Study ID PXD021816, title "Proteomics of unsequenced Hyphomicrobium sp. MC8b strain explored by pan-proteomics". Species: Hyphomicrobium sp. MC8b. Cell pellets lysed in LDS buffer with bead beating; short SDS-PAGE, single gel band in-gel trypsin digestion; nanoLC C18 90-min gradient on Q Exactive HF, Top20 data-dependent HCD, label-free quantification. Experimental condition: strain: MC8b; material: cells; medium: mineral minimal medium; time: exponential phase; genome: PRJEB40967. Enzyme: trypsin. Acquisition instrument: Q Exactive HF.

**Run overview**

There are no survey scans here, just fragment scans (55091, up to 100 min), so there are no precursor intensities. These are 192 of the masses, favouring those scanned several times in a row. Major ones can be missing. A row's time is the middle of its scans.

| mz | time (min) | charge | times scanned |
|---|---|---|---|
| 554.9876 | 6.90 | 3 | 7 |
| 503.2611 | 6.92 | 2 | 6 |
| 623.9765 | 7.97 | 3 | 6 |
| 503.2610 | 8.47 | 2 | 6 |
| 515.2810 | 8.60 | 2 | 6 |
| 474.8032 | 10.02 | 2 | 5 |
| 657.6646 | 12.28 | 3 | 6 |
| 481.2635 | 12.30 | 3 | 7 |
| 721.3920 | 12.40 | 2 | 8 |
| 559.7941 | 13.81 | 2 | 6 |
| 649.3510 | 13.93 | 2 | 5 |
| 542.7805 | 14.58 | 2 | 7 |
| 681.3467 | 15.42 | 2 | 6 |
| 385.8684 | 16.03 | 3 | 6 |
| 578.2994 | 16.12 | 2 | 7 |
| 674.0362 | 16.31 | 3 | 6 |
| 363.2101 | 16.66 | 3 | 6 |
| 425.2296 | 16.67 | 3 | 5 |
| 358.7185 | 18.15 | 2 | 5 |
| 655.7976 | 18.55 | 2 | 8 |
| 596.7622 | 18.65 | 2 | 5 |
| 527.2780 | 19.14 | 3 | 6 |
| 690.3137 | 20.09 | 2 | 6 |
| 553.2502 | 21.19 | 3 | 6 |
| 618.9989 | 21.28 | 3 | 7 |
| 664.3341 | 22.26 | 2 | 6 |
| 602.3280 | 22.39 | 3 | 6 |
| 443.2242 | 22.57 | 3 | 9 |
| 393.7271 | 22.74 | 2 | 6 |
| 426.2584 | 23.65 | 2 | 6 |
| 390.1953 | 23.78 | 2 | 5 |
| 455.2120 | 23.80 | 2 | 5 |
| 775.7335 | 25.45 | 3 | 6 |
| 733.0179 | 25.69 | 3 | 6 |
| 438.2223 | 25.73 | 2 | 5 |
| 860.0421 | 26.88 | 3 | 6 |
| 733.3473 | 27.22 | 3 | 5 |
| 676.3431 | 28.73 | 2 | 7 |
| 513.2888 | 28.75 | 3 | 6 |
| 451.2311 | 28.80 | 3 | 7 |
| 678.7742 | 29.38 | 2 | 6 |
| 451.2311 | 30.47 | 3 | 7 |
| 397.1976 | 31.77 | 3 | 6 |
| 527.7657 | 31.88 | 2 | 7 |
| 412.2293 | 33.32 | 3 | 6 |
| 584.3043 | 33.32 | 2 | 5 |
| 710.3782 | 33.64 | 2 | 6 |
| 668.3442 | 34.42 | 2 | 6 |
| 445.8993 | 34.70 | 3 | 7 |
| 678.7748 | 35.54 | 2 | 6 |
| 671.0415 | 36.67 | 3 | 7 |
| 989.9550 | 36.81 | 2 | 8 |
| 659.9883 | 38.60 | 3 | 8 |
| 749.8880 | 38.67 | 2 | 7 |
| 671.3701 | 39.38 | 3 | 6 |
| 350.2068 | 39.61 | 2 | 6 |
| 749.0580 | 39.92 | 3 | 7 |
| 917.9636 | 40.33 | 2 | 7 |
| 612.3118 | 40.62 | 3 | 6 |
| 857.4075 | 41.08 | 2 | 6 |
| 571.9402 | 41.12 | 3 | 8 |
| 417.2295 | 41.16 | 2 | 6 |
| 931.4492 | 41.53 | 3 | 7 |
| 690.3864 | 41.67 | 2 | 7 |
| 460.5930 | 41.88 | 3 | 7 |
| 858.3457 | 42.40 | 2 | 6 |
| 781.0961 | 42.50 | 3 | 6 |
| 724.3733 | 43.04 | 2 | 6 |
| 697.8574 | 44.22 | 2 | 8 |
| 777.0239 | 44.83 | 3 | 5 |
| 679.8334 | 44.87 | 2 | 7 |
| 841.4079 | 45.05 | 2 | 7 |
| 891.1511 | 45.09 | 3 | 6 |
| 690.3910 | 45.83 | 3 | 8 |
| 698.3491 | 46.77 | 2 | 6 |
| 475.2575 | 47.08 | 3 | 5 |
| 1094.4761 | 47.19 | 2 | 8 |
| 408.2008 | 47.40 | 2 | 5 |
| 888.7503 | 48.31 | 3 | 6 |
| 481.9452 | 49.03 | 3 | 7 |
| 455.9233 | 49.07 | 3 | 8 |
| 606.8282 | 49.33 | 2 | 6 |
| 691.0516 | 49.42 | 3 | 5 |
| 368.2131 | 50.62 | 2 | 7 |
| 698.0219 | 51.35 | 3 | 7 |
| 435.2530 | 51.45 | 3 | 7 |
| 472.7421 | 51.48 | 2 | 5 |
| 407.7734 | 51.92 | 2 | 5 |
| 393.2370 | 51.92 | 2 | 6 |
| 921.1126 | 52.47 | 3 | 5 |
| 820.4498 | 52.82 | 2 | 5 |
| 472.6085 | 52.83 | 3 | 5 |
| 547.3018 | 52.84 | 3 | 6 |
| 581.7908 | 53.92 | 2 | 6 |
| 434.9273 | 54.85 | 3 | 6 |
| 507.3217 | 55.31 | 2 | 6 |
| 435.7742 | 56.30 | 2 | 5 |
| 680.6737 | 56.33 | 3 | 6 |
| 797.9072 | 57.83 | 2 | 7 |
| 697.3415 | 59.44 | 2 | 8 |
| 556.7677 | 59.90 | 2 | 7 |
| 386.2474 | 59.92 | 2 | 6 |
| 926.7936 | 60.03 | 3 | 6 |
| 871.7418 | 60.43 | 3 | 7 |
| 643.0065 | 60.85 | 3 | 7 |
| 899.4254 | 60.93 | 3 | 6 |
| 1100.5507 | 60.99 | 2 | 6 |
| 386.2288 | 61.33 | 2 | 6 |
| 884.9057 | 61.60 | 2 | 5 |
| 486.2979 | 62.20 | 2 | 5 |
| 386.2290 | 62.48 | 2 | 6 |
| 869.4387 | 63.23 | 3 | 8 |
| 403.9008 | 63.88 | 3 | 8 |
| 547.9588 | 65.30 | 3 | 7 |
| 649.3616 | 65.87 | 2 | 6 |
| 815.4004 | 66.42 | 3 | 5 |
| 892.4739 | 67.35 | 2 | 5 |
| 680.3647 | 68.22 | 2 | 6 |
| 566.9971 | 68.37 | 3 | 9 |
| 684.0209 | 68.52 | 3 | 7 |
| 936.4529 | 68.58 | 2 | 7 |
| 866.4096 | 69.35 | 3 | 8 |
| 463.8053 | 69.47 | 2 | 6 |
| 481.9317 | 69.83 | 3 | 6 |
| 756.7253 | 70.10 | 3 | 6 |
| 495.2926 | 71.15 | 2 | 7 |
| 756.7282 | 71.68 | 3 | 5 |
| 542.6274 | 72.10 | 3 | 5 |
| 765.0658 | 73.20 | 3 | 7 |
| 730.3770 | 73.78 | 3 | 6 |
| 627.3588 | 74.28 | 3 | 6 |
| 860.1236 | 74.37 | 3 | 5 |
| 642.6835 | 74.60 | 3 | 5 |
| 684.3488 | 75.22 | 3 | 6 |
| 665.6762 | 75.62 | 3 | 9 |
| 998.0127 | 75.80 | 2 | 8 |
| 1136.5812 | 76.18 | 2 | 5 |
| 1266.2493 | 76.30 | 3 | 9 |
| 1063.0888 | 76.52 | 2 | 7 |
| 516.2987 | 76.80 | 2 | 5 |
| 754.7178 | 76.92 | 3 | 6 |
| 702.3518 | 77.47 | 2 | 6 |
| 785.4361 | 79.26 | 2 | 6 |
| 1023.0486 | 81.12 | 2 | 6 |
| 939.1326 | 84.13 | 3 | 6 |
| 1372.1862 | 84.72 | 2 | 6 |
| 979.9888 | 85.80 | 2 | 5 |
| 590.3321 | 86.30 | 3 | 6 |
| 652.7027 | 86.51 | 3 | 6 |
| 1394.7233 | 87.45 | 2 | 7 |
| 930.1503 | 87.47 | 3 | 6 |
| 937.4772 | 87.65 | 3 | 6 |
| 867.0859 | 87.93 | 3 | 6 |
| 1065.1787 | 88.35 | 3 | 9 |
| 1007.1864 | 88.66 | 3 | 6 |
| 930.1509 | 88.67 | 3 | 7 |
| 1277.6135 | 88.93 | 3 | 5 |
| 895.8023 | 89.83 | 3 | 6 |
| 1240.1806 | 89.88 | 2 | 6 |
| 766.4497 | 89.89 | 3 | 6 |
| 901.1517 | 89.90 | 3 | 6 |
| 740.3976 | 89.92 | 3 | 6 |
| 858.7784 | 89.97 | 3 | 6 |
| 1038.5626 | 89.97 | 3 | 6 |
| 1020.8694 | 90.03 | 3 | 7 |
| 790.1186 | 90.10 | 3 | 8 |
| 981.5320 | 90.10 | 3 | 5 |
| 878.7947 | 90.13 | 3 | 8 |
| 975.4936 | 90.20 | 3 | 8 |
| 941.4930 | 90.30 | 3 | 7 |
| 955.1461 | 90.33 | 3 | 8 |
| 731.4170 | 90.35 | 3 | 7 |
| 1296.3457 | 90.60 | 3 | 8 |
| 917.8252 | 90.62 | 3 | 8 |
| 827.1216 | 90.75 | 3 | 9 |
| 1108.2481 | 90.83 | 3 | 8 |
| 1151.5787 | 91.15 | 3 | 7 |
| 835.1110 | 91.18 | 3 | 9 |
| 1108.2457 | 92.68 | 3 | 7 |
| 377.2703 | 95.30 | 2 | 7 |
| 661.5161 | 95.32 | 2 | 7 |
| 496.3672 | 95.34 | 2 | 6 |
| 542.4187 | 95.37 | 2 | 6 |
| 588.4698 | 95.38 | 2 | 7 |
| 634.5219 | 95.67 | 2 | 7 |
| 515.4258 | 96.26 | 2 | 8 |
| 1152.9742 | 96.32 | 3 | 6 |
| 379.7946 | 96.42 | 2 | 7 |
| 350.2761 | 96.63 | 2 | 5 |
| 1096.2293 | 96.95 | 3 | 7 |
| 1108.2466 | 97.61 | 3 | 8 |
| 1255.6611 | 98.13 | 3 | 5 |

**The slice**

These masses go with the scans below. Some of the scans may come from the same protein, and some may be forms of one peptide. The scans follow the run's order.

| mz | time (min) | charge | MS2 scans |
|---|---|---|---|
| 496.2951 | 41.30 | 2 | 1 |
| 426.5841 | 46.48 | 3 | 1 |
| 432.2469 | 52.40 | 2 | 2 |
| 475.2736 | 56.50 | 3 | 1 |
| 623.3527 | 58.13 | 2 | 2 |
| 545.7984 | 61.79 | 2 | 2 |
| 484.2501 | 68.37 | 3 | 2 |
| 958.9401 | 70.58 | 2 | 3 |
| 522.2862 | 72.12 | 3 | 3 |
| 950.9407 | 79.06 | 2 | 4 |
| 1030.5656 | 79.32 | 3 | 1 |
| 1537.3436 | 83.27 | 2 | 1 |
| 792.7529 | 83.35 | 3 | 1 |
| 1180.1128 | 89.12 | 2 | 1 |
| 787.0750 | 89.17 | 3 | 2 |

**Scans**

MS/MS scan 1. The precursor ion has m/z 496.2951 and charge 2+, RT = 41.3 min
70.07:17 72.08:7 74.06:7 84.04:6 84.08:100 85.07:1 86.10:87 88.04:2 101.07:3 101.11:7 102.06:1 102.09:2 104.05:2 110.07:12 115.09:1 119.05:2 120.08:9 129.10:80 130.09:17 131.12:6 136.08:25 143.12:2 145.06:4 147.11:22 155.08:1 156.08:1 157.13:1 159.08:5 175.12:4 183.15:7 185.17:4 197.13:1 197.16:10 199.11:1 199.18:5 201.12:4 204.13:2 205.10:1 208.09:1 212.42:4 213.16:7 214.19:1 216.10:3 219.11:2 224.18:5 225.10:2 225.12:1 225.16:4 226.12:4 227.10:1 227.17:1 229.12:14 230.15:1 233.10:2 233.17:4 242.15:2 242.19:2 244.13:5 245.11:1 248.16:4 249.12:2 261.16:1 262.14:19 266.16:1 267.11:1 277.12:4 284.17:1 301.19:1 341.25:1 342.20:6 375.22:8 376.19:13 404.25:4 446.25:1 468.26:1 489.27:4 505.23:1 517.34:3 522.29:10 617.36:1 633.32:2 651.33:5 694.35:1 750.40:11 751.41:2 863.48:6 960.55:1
Annotation:
84.08  K-17 immonium
86.10  L/I immonium
129.10  y1-18
147.11  y1
262.14  y2
130.09  y1-17
376.19  internal-VEF
750.40  y6
522.29  y4
120.08  F immonium
375.22  y3
72.08  V immonium
101.11  a1
84.04  E-18 immonium
863.48  y7
342.20  internal-LVE
224.18  b2-18
651.33  y5
244.13  y2-18
489.27  internal-LVEF
225.16  b2-17
88.04  D immonium
633.32  y5-18
242.19  b2
341.25  b3
245.11  y2-17
617.36  b5
102.06  E immonium
214.19  a2
505.23  internal-EFLD
Ranking:
1. KLVEFLDK [almost certain]

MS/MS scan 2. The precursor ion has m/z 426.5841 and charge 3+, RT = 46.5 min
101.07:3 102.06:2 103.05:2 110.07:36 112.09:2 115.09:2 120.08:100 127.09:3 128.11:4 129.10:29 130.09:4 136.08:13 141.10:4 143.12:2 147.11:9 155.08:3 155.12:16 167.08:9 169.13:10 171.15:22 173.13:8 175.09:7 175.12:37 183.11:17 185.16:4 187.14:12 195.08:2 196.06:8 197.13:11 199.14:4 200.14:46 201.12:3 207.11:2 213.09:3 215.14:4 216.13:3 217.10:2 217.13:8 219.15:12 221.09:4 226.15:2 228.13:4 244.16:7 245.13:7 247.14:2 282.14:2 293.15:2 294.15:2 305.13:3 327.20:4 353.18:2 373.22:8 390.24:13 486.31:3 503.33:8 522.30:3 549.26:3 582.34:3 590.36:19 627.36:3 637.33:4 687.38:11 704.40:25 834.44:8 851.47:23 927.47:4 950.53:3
Annotation:
120.08  F immonium
200.14  a2
175.12  y1
704.40  y6
851.47  y7
171.15  internal-VV-28
590.36  y5
183.11  internal-SL-18
390.24  y3
219.15  internal-VF-28
687.38  b6
834.44  y7-17
503.33  y4
373.22  y3-17
173.13  internal-SL-28
199.14  internal-VV
228.13  b2
327.20  b3
201.12  internal-SL
216.13  internal-SK
950.53  y8
247.14  internal-VF
112.09  R-17 immonium
Ranking:
1. NLVVFNSLSKR with an M+1 precursor [almost certain]

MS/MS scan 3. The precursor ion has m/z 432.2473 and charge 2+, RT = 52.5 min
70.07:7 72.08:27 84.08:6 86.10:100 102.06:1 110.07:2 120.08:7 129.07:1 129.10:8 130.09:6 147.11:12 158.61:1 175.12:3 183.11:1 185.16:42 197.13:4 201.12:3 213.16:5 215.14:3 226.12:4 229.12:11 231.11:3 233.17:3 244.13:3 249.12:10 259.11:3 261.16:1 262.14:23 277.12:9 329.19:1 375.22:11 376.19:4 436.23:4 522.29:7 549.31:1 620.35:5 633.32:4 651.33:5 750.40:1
Against scan 1, this peptide measures about 128.10 Da lighter. Shared peaks include that scan's y1, y2, y3, y4, y5 and y6. Moved by the same mass: that scan's b3 to 213.16 (b2 here).
Annotation:
86.10  L/I immonium
185.16  a2
72.08  V immonium
262.14  y2
147.11  y1
375.22  y3
229.12  internal-VE
249.12  internal-EF-28
277.12  internal-EF
129.10  y1-18
120.08  F immonium
522.29  y4
130.09  y1-17
84.08  K-17 immonium
651.33  y5
213.16  b2
376.19  internal-VEF
633.32  y5-18
201.12  internal-VE-28
244.13  y2-18
233.17  internal-FL-28
259.11  internal-EF-18
102.06  E immonium
750.40  y6
261.16  internal-FL
Ranking:
1. LVEFLDK [almost certain]

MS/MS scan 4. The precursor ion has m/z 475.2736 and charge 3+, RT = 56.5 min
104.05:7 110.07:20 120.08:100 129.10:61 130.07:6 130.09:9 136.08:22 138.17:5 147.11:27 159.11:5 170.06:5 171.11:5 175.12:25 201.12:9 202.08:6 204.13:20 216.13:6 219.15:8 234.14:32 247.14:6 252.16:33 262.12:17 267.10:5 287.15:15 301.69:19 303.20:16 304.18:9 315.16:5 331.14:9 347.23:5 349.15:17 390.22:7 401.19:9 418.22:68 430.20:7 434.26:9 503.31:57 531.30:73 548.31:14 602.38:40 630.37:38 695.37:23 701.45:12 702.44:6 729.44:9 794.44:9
Annotation:
120.08  F immonium
531.30  b4
418.22  b3
129.10  y1-18
503.31  a4
602.38  a5
630.37  b5
234.14  y2
147.11  y1
695.37  y6
262.12  internal-FN
349.15  internal-FNS
287.15  b2-17
548.31  y5
701.45  a6
729.44  b6
331.14  internal-FNS-18
794.44  y7
401.19  b3-17
304.18  b2
201.12  internal-SL
434.26  y4
130.09  y1-17
219.15  internal-VF-28
390.22  a3
247.14  internal-VF
202.08  internal-NS
216.13  y2-18
315.16  internal-NSL
347.23  y3
Ranking:
1. FRNLVVFNSLSK [almost certain]

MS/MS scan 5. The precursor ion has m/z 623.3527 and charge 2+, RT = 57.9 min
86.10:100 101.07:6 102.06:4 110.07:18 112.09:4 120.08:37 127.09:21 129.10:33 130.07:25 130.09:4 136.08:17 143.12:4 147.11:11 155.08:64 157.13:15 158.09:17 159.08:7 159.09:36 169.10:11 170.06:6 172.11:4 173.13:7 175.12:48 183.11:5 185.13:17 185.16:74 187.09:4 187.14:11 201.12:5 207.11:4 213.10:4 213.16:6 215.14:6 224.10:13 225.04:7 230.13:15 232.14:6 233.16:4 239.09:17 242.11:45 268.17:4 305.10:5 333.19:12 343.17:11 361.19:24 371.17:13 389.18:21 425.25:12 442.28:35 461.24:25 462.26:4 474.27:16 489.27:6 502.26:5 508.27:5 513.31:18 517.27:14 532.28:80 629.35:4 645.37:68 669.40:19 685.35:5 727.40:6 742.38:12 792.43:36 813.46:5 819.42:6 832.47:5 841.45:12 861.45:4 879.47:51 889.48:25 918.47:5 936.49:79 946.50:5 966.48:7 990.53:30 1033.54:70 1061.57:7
Annotation:
86.10  L/I immonium
532.28  y5
936.49  y9
185.16  a2
1033.54  y10
645.37  y6
155.08  internal-PG
879.47  y8
175.12  y1
242.11  internal-PGS
120.08  F immonium
792.43  y7
461.24  y4
127.09  internal-PG-28
389.18  internal-PGSF
185.13  internal-LA
158.09  y1-17
157.13  internal-LA-28
517.27  y10^2
224.10  internal-PGS-18
333.19  y3
159.08  internal-TG
213.16  b2
101.07  Q immonium
232.14  y2
918.47  y9-18
508.27  y10-18^2
861.45  y8-18
112.09  R-17 immonium
268.17  internal-IPG
Ranking:
1. VIPGSFLAQTGR [almost certain]

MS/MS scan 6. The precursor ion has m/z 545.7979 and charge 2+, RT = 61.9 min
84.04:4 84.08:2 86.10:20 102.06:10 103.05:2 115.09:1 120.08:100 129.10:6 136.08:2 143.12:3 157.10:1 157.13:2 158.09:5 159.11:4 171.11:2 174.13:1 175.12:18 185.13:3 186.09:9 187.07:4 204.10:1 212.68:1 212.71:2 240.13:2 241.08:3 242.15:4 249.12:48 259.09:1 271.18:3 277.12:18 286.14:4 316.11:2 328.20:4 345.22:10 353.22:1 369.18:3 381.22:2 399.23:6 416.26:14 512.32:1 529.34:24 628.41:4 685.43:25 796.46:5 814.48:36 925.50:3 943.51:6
Annotation:
120.08  F immonium
249.12  a2
814.48  y8
685.43  y7
529.34  y5
86.10  L/I immonium
175.12  y1
277.12  b2
416.26  y4
102.06  E immonium
345.22  y3
943.51  y9
129.10  internal-GV-28
399.23  y4-17
158.09  y1-17
84.04  E-18 immonium
328.20  y3-17
286.14  internal-Q(deam)GV
242.15  internal-LAG
187.07  internal-Q(deam)G
628.41  y6
271.18  y2-17
241.08  internal-EQ(deam)-18
185.13  internal-LA
925.50  y9-18
143.12  internal-GL-28
157.13  internal-LA-28
171.11  internal-GL
316.11  internal-EQ(deam)G
259.09  internal-EQ(deam)
157.10  internal-GV
512.32  y5-17
Ranking:
1. FEQ(deam)GVLAGLR [almost certain]

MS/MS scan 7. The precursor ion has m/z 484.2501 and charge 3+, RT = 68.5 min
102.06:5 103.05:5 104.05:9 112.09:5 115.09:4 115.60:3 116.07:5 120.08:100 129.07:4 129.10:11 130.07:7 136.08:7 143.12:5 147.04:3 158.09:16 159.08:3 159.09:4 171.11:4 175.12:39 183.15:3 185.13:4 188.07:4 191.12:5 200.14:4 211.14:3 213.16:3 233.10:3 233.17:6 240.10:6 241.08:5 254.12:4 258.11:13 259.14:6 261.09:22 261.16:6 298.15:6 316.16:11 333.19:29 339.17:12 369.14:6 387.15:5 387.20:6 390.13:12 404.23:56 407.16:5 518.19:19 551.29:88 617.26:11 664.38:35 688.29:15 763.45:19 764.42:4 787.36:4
Annotation:
120.08  F immonium
551.29  y5
404.23  y4
175.12  y1
664.38  y6
333.19  y3
261.09  b2
518.19  b4
763.45  y7
158.09  y1-17
688.29  b6
258.11  internal-EQ
390.13  b3
316.16  y3-17
617.26  b5
104.05  M immonium
261.16  internal-IF
233.17  internal-IF-28
240.10  internal-EQ-18
259.14  y2-17
387.20  y4-17
369.14  internal-EEQ-18
112.09  R-17 immonium
102.06  E immonium
143.12  internal-VA-28
387.15  internal-EEQ
787.36  b7
171.11  internal-VA
129.07  internal-AG
213.16  internal-VI
233.10  a2
159.08  internal-GT
Ranking:
1. MEEQVAVIFAGTR [almost certain]

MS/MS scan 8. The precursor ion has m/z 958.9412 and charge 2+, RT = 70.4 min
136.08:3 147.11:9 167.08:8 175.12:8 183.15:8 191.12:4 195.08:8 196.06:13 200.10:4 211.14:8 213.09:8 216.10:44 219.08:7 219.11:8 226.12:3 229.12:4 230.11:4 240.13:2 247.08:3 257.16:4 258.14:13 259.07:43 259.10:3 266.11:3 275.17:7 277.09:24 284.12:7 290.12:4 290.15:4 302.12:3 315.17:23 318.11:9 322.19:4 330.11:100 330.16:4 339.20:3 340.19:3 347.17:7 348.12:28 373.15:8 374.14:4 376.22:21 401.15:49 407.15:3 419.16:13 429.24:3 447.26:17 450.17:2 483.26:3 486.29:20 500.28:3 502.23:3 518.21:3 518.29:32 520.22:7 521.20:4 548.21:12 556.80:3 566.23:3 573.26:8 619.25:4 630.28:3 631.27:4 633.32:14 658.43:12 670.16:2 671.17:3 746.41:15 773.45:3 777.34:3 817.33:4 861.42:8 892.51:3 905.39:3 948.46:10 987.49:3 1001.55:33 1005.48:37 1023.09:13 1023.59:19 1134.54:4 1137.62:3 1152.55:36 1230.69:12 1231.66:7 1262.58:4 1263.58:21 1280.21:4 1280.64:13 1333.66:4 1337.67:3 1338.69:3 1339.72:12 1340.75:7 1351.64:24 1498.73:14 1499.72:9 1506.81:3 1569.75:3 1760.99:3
Annotation:
330.11  b3-18
401.15  b4-18
259.07  b2-18
1005.48  y10
1152.55  y11
518.29  y5
348.12  b3
1351.64  y13
277.09  b2
376.22  y3
1263.58  y12-17
447.26  y4
746.41  y7
1498.73  y14
633.32  y6
258.14  y2-17
419.16  b4
548.21  b5-18
948.46  y9
147.11  y1
219.11  internal-AF
213.09  b2-64
573.26  b6-64
861.42  y8
347.17  internal-FAQ
219.08  internal-M(ox)A
275.17  y2
284.12  b3-64
229.12  internal-DL
290.15  internal-AAF
290.12  internal-M(ox)AA
200.10  internal-AQ
230.11  internal-TQ
1134.54  y11-18
257.16  y2-18
619.25  b6-18
191.12  internal-AF-28
502.23  b5-64
987.49  y10-18
566.23  b5
429.24  y4-18
1569.75  y15
500.28  y5-18
Ranking:
1. EM(ox)AAFAQFGSDLDAATQK [almost certain]

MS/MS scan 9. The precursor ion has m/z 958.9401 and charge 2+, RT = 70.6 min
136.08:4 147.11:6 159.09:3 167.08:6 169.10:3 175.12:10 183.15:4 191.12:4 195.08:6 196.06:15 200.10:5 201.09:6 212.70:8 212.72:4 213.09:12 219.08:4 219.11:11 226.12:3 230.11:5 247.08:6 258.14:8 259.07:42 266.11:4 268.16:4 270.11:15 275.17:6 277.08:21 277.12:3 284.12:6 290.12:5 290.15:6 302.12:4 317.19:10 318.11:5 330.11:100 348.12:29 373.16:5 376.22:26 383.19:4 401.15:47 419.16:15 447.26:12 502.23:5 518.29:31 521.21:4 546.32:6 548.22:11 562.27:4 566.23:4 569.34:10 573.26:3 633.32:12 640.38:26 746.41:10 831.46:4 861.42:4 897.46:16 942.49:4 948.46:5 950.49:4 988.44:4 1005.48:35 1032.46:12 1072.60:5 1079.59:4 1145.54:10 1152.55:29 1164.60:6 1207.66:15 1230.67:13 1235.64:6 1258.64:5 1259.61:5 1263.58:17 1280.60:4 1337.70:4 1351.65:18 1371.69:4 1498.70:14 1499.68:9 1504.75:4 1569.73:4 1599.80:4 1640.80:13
Same precursor as scan 8 and at about the same time. Shared peaks include that scan's y6, y7, y8, y9, y10, y11, y13 and y15.
Annotation:
330.11  b3-18
401.15  b4-18
259.07  b2-18
1005.48  y10
518.29  y5
348.12  b3
1152.55  y11
376.22  y3
277.08  b2
1351.65  y13
1263.58  y12-17
419.16  b4
1498.70  y14
1640.80  y16
633.32  y6
213.09  b2-64
447.26  y4
548.22  b5-18
219.11  internal-AF
746.41  y7
258.14  y2-17
290.15  internal-AAF
284.12  b3-64
275.17  y2
147.11  y1
290.12  internal-M(ox)AA
230.11  internal-TQ
948.46  y9
502.23  b5-64
200.10  internal-AQ
566.23  b5
861.42  y8
219.08  internal-M(ox)A
1280.60  y12
191.12  internal-AF-28
988.44  y10-17
1569.73  y15
573.26  b6-64
Ranking:
1. EM(ox)AAFAQFGSDLDAATQK [almost certain]

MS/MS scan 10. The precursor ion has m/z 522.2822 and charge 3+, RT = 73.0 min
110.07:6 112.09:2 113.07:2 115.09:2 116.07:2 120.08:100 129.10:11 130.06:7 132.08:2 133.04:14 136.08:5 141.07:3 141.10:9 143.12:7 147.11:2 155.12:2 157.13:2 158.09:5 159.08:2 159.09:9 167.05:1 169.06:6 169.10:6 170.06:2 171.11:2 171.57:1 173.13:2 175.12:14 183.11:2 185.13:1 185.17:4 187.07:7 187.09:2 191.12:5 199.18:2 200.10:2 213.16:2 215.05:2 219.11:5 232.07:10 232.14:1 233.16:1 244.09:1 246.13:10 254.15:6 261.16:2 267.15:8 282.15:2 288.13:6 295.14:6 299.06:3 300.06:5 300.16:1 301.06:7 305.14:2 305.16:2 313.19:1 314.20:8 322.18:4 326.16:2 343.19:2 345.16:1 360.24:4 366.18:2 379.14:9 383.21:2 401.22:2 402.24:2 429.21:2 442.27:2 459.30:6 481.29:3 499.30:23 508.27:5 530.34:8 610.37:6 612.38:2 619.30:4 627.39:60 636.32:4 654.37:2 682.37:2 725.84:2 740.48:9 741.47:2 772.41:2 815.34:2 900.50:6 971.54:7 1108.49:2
Annotation:
120.08  F immonium
627.39  y6
133.04  C(cam) immonium
129.10  y1-18
232.07  internal-AC(cam)
740.48  y7
379.14  internal-FAC(cam)
141.10  internal-PA-28
530.34  y5
267.15  internal-FF-28
314.20  y6^2
971.54  y9
187.07  b2
143.12  internal-GL-28
610.37  y6-17
169.06  b2-18
169.10  internal-PA
900.50  y8
459.30  y4
295.14  internal-FF
191.12  internal-FA-28
219.11  internal-FA
360.24  y3
481.29  internal-PAVGR
261.16  internal-LF
366.18  internal-FFA
147.11  y1
282.15  b3-18
159.08  a2
171.11  internal-GL
429.21  b4-18
112.09  R-17 immonium
442.27  y4-17
300.16  b3
233.16  internal-LF-28
345.16  internal-AC(cam)L
Ranking:
1. EGLFFAC(cam)LPAVGRK [almost certain]

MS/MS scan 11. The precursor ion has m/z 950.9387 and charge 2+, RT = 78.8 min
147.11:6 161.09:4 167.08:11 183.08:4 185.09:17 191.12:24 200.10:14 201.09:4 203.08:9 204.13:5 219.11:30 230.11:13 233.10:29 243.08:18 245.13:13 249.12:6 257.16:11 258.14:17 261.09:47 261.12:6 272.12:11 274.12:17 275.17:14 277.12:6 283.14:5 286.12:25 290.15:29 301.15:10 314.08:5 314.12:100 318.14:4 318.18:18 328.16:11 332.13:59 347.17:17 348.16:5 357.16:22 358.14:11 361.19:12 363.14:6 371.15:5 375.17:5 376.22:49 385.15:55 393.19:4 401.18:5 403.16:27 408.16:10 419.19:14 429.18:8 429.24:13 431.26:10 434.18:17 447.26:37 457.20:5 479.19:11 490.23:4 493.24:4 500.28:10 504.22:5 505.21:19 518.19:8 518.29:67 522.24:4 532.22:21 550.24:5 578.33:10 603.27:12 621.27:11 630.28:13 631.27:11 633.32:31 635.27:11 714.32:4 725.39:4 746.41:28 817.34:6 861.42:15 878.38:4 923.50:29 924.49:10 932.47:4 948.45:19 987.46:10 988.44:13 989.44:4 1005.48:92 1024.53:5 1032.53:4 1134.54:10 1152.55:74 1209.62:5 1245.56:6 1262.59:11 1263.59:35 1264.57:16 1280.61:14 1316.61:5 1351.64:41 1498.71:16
Relative to scan 9, this peptide measures about 16.00 Da lighter. Shared peaks include that scan's y5, y6, y8, y10, y11, y12, y13 and y14. Moved by the same mass: that scan's b3 to 332.13, b4 to 403.16, b5 to 550.24.
Annotation:
314.12  b3-18
1005.48  y10
1152.55  y11
518.29  y5
332.13  b3
385.15  b4-18
376.22  y3
261.09  b2
1351.64  y13
447.26  y4
1263.59  y12-17
633.32  y6
219.11  internal-AF
290.15  internal-AAF
233.10  a2
403.16  b4
191.12  internal-AF-28
532.22  b5-18
243.08  b2-18
347.17  internal-FAQ
274.12  internal-MAA
258.14  y2-17
1498.71  y14
861.42  y8
1280.61  y12
200.10  internal-AQ
275.17  y2
988.44  y10-17
429.24  y4-18
230.11  internal-TQ
603.27  b6-18
361.19  internal-AAFA
1262.59  y12-18
257.16  y2-18
621.27  b6
301.15  internal-ATQ
500.28  y5-18
1134.54  y11-18
987.46  y10-18
203.08  internal-MA
147.11  y1
283.14  internal-ATQ-18
375.17  a4
550.24  b5
878.38  b8-18
522.24  a5
Ranking:
1. EMAAFAQFGSDLDAATQK [almost certain]

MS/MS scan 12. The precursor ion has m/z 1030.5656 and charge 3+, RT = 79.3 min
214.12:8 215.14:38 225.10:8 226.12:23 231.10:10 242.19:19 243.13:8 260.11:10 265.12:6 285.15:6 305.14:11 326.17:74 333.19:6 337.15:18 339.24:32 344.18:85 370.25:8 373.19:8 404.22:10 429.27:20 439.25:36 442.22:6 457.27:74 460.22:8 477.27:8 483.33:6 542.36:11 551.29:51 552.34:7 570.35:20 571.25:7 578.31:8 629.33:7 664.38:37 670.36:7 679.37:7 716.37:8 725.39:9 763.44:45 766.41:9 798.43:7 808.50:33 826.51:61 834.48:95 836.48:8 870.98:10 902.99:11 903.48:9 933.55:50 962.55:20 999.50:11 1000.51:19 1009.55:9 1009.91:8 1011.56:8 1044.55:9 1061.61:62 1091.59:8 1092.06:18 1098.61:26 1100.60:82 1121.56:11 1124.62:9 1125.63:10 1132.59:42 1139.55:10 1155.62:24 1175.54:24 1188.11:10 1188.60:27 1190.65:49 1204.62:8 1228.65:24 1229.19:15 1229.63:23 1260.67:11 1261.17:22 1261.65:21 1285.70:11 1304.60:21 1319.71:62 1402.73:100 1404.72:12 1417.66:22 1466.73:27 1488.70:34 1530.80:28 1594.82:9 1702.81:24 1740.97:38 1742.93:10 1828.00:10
Relative to scan 7, the neutral mass is about 1638.95 Da heavier. Recurring here: scan 7's y3, y4, y5, y6 and y7.
Annotation:
1402.73  y13-64
834.48  y8
344.18  b3
1100.60  y20-64^2
326.17  b3-18
457.27  b4
1319.71  y12
1061.61  y10
826.51  b7
551.29  y5
933.55  y9
1190.65  y11
763.44  y7
1132.59  y20^2
1740.97  y16-64
215.14  b2
664.38  y6
439.25  b4-18
808.50  b7-18
339.24  internal-PLK
1466.73  y13
1155.62  b20-17^2
226.12  internal-QP
1261.17  y22^2 M+1
429.27  a4
570.35  b5
242.19  internal-LK
1260.67  y22^2
902.99  y16^2
542.36  a5
1285.70  b11
1188.11  y21-17^2
1828.00  y17-64
404.22  y4
231.10  internal-TE
1594.82  y14
243.13  internal-EL
460.22  internal-PQFS
373.19  internal-PQF
370.25  internal-LKQ
552.34  b5-18
670.36  internal-PQFSPL
483.33  internal-LLKQ
333.19  y3
Ranking:
1. LTELLKQPQFSPLKM(ox)EEQVAVIFAGTR [almost certain]

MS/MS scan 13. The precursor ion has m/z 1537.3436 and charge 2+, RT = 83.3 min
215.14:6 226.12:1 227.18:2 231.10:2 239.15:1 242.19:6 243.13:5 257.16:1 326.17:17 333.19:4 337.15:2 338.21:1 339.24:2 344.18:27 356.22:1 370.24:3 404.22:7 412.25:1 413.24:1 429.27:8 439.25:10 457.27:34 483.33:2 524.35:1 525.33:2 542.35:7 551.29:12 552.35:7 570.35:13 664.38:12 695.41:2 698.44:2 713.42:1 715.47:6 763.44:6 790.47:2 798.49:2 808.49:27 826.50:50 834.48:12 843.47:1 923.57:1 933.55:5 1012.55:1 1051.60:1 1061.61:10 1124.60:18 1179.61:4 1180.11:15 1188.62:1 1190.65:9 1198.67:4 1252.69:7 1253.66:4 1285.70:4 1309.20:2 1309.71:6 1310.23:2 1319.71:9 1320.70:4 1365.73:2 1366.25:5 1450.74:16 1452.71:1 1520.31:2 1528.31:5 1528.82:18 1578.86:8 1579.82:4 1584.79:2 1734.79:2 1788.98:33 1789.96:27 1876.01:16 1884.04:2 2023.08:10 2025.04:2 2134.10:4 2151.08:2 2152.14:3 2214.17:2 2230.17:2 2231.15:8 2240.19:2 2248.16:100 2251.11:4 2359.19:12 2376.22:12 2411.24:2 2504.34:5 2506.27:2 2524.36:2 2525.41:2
Against scan 12, the neutral mass is about 16.00 Da lighter. Shared peaks include scan 12's y5, y6, y7, y8, y9, y10, y11 and y12. Moved by the same mass, divided by the ion's charge: scan 12's y13 to 1450.74, y20^2 to 1124.60, y22^2 to 1252.69.
Annotation:
2248.16  y20
826.50  b7
457.27  b4
1788.98  y16
808.49  b7-18
344.18  b3
1528.82  precursor-17^2
1124.60  y20^2
326.17  b3-18
1876.01  y17
1450.74  y13
1180.11  y21-17^2
570.35  b5
551.29  y5
2376.22  y21
664.38  y6
2359.19  y21-17
834.48  y8
439.25  b4-18
1061.61  y10
2023.08  y18
1190.65  y11
1319.71  y12
429.27  a4
1578.86  y14
2231.15  y20-17
552.35  b5-18
542.35  a5
404.22  y4
1252.69  y22^2
242.19  internal-LK
763.44  y7
215.14  b2
1528.31  precursor-18^2
933.55  y9
2504.34  y22
243.13  internal-EL
333.19  y3
1285.70  b11
1179.61  y21-18^2
1198.67  b10
2134.10  y19-17
370.24  internal-LKQ
698.44  b6
1884.04  b16
231.10  internal-TE
483.33  internal-LLKQ
2230.17  y20-18
339.24  internal-PLK
227.18  internal-LL
1309.20  y23^2
1365.73  y24^2
2240.19  b19
356.22  internal-ELL
923.57  b8
1188.62  y21^2
226.12  internal-QP
1051.60  b9
338.21  internal-ELL-18
257.16  internal-KQ
Ranking:
1. LTELLKQPQFSPLKMEEQVAVIFAGTR [almost certain]

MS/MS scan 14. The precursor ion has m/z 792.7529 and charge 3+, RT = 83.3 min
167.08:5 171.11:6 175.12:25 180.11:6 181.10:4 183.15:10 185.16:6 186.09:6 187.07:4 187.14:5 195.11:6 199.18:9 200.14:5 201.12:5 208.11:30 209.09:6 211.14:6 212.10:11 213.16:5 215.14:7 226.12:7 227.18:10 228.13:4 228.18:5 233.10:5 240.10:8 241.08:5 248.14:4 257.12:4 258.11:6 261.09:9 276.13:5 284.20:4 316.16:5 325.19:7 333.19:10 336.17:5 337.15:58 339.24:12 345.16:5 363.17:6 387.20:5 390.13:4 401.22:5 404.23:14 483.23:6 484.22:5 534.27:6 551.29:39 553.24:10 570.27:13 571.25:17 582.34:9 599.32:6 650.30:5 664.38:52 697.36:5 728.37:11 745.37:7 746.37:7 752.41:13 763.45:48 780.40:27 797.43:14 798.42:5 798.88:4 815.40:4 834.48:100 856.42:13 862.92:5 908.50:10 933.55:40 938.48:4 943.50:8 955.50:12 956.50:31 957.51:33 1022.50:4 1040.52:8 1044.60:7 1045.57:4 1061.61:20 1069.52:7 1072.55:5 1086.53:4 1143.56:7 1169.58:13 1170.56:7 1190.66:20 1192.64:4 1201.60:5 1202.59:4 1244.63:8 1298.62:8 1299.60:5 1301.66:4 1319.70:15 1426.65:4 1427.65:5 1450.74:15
Compared with scan 13, this peptide measures about 697.44 Da lighter. Shared peaks include that scan's y6, y7, y8, y9, y10, y11, y12 and y13.
Annotation:
834.48  y8
337.15  b3-17
664.38  y6
763.45  y7
933.55  y9
551.29  y5
208.11  b2-18
780.40  b7-18
175.12  y1
1061.61  y10
1190.66  y11
571.25  b5-17
1319.70  y12
1450.74  y13
404.23  y4
1169.58  b10-17
570.27  b5-18
339.24  internal-PLK
728.37  internal-PLKMEE
183.15  internal-PL-28
908.50  b8-18
333.19  y3
261.09  internal-ME
1298.62  b11-17
1040.52  b9-17
240.10  internal-EQ-18
226.12  b2
363.17  internal-QFS
185.16  internal-VI-28
211.14  internal-PL
534.27  y5-17
171.11  internal-VA
209.09  b2-17
483.23  b4-18
258.11  internal-EQ
599.32  internal-PLKME
484.22  b4-17
233.10  internal-ME-28
798.42  b7
200.14  internal-QV-28
316.16  y3-17
345.16  internal-QFS-18
213.16  internal-VI
387.20  y4-17
336.17  b3-18
276.13  internal-QF
390.13  internal-MEE
248.14  internal-QF-28
284.20  internal-AVI
228.13  internal-QV
Ranking:
1. QPQFSPLKMEEQVAVIFAGTR [almost certain]

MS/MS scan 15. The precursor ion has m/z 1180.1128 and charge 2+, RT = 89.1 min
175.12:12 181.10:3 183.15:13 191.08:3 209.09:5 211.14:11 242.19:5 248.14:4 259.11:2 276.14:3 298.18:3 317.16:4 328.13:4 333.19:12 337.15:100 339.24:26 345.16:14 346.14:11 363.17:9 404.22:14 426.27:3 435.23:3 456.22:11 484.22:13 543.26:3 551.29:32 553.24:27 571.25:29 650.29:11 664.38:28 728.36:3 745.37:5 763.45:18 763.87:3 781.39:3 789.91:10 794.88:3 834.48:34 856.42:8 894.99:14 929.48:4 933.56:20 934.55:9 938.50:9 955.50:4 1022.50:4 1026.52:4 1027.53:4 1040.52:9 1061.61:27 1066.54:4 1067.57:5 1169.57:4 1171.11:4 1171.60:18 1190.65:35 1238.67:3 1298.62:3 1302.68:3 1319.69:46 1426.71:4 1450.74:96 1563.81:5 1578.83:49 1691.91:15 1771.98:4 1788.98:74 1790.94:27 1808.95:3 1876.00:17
Relative to scan 14, the neutral mass is about 17.03 Da lighter. Recurring here: that scan's y6, y7, y8, y9, y10, y11, y12 and y13. Moved by the same mass: scan 14's b2 to 209.09, b7 to 781.39.
Annotation:
337.15  b3
1450.74  y13
1788.98  y16
1578.83  y14
1319.69  y12
1190.65  y11
834.48  y8
551.29  y5
571.25  b5
664.38  y6
1061.61  y10
553.24  b5-18
339.24  internal-PLK
933.56  y9
763.45  y7
1171.60  precursor-17^2
1876.00  y17
1691.91  y15
404.22  y4
345.16  internal-QFS-18
894.99  y16^2
484.22  b4
183.15  internal-PL-28
175.12  y1
333.19  y3
456.22  a4
650.29  b6-18
211.14  internal-PL
789.91  y14^2
363.17  internal-QFS
1040.52  b9
938.50  y17^2
209.09  b2
242.19  internal-LK
1169.57  b10
1171.11  precursor-18^2
1022.50  b9-18
248.14  internal-QF-28
276.14  internal-QF
1302.68  y12-17
426.27  internal-SPLK
781.39  b7
1298.62  b11
191.08  b2-18
298.18  internal-SPL
543.26  a5
181.10  a2
Ranking:
1. (pyro)-QPQFSPLKMEEQVAVIFAGTR [almost certain]

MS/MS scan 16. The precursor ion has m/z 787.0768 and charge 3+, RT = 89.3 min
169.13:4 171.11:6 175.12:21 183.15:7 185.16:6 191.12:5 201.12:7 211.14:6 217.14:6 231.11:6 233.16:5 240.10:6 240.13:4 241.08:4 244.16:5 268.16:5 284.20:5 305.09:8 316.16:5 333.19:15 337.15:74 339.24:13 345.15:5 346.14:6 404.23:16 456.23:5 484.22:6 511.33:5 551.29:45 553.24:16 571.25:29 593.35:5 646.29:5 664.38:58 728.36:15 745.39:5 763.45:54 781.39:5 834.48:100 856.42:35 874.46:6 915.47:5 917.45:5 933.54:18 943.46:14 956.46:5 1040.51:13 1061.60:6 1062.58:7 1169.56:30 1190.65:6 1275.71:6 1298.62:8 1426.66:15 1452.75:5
Same neutral mass as scan 15, in a different charge state and at about the same time. Recurring here: scan 15's y4, y5, y6, y7, y8, y9, y10 and y11.
Annotation:
834.48  y8
337.15  b3
664.38  y6
763.45  y7
551.29  y5
1169.56  b10
571.25  b5
175.12  y1
933.54  y9
553.24  b5-18
404.23  y4
1426.66  b12
728.36  internal-PLKMEE
333.19  y3
339.24  internal-PLK
1040.51  b9
1298.62  b11
183.15  internal-PL-28
171.11  internal-VA
484.22  b4
211.14  internal-PL
1190.65  y11
1061.60  y10
456.23  a4
781.39  b7
316.16  y3-17
284.20  internal-AVI
Ranking:
1. (pyro)-QPQFSPLKMEEQVAVIFAGTR [almost certain]

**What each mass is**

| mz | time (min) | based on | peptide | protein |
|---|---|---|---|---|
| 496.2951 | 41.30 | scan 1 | KLVEFLDK | atpA |
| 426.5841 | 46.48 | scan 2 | NLVVFNSLSKR with an M+1 precursor | Aspartate/methionine/tyrosine aminotransferase (A0A1I7NSU7) |
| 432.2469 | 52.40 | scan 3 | LVEFLDK | atpA |
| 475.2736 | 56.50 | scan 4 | FRNLVVFNSLSK | Aspartate/methionine/tyrosine aminotransferase (A0A1I7NSU7) |
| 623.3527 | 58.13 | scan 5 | VIPGSFLAQTGR | Aspartate/methionine/tyrosine aminotransferase (A0A1I7NSU7) |
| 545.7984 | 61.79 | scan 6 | FEQ(deam)GVLAGLR | atpA |
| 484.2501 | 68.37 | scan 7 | MEEQVAVIFAGTR | atpA |
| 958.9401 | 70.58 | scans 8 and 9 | EM(ox)AAFAQFGSDLDAATQK | atpA |
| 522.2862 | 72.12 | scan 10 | EGLFFAC(cam)LPAVGRK | Aspartate/methionine/tyrosine aminotransferase (A0A1I7NSU7) |
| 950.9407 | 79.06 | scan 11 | EMAAFAQFGSDLDAATQK | atpA |
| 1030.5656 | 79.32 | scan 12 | LTELLKQPQFSPLKM(ox)EEQVAVIFAGTR | atpA |
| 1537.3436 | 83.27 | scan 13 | LTELLKQPQFSPLKMEEQVAVIFAGTR | atpA |
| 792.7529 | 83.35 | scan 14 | QPQFSPLKMEEQVAVIFAGTR | atpA |
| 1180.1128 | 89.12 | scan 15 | (pyro)-QPQFSPLKMEEQVAVIFAGTR | atpA |
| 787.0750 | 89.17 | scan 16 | (pyro)-QPQFSPLKMEEQVAVIFAGTR | atpA |

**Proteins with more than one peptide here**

- Scans 1, 3, 6, 7, 8, 9, 11, 12, 13, 14, 15 and 16: 7 peptides of ATP synthase subunit alpha (atpA, N0BI75, Hyphomicrobium denitrificans). These scans cover residues 399-416, 424-450, 464-473 and 495-502 of its 509 residues.
- Scans 2, 4, 5 and 10: 4 peptides of Aspartate/methionine/tyrosine aminotransferase (SAMN04488557_3293, A0A1I7NSU7, Hyphomicrobium facile). These scans cover residues 105-118, 239-251 and 359-370 of its 403 residues.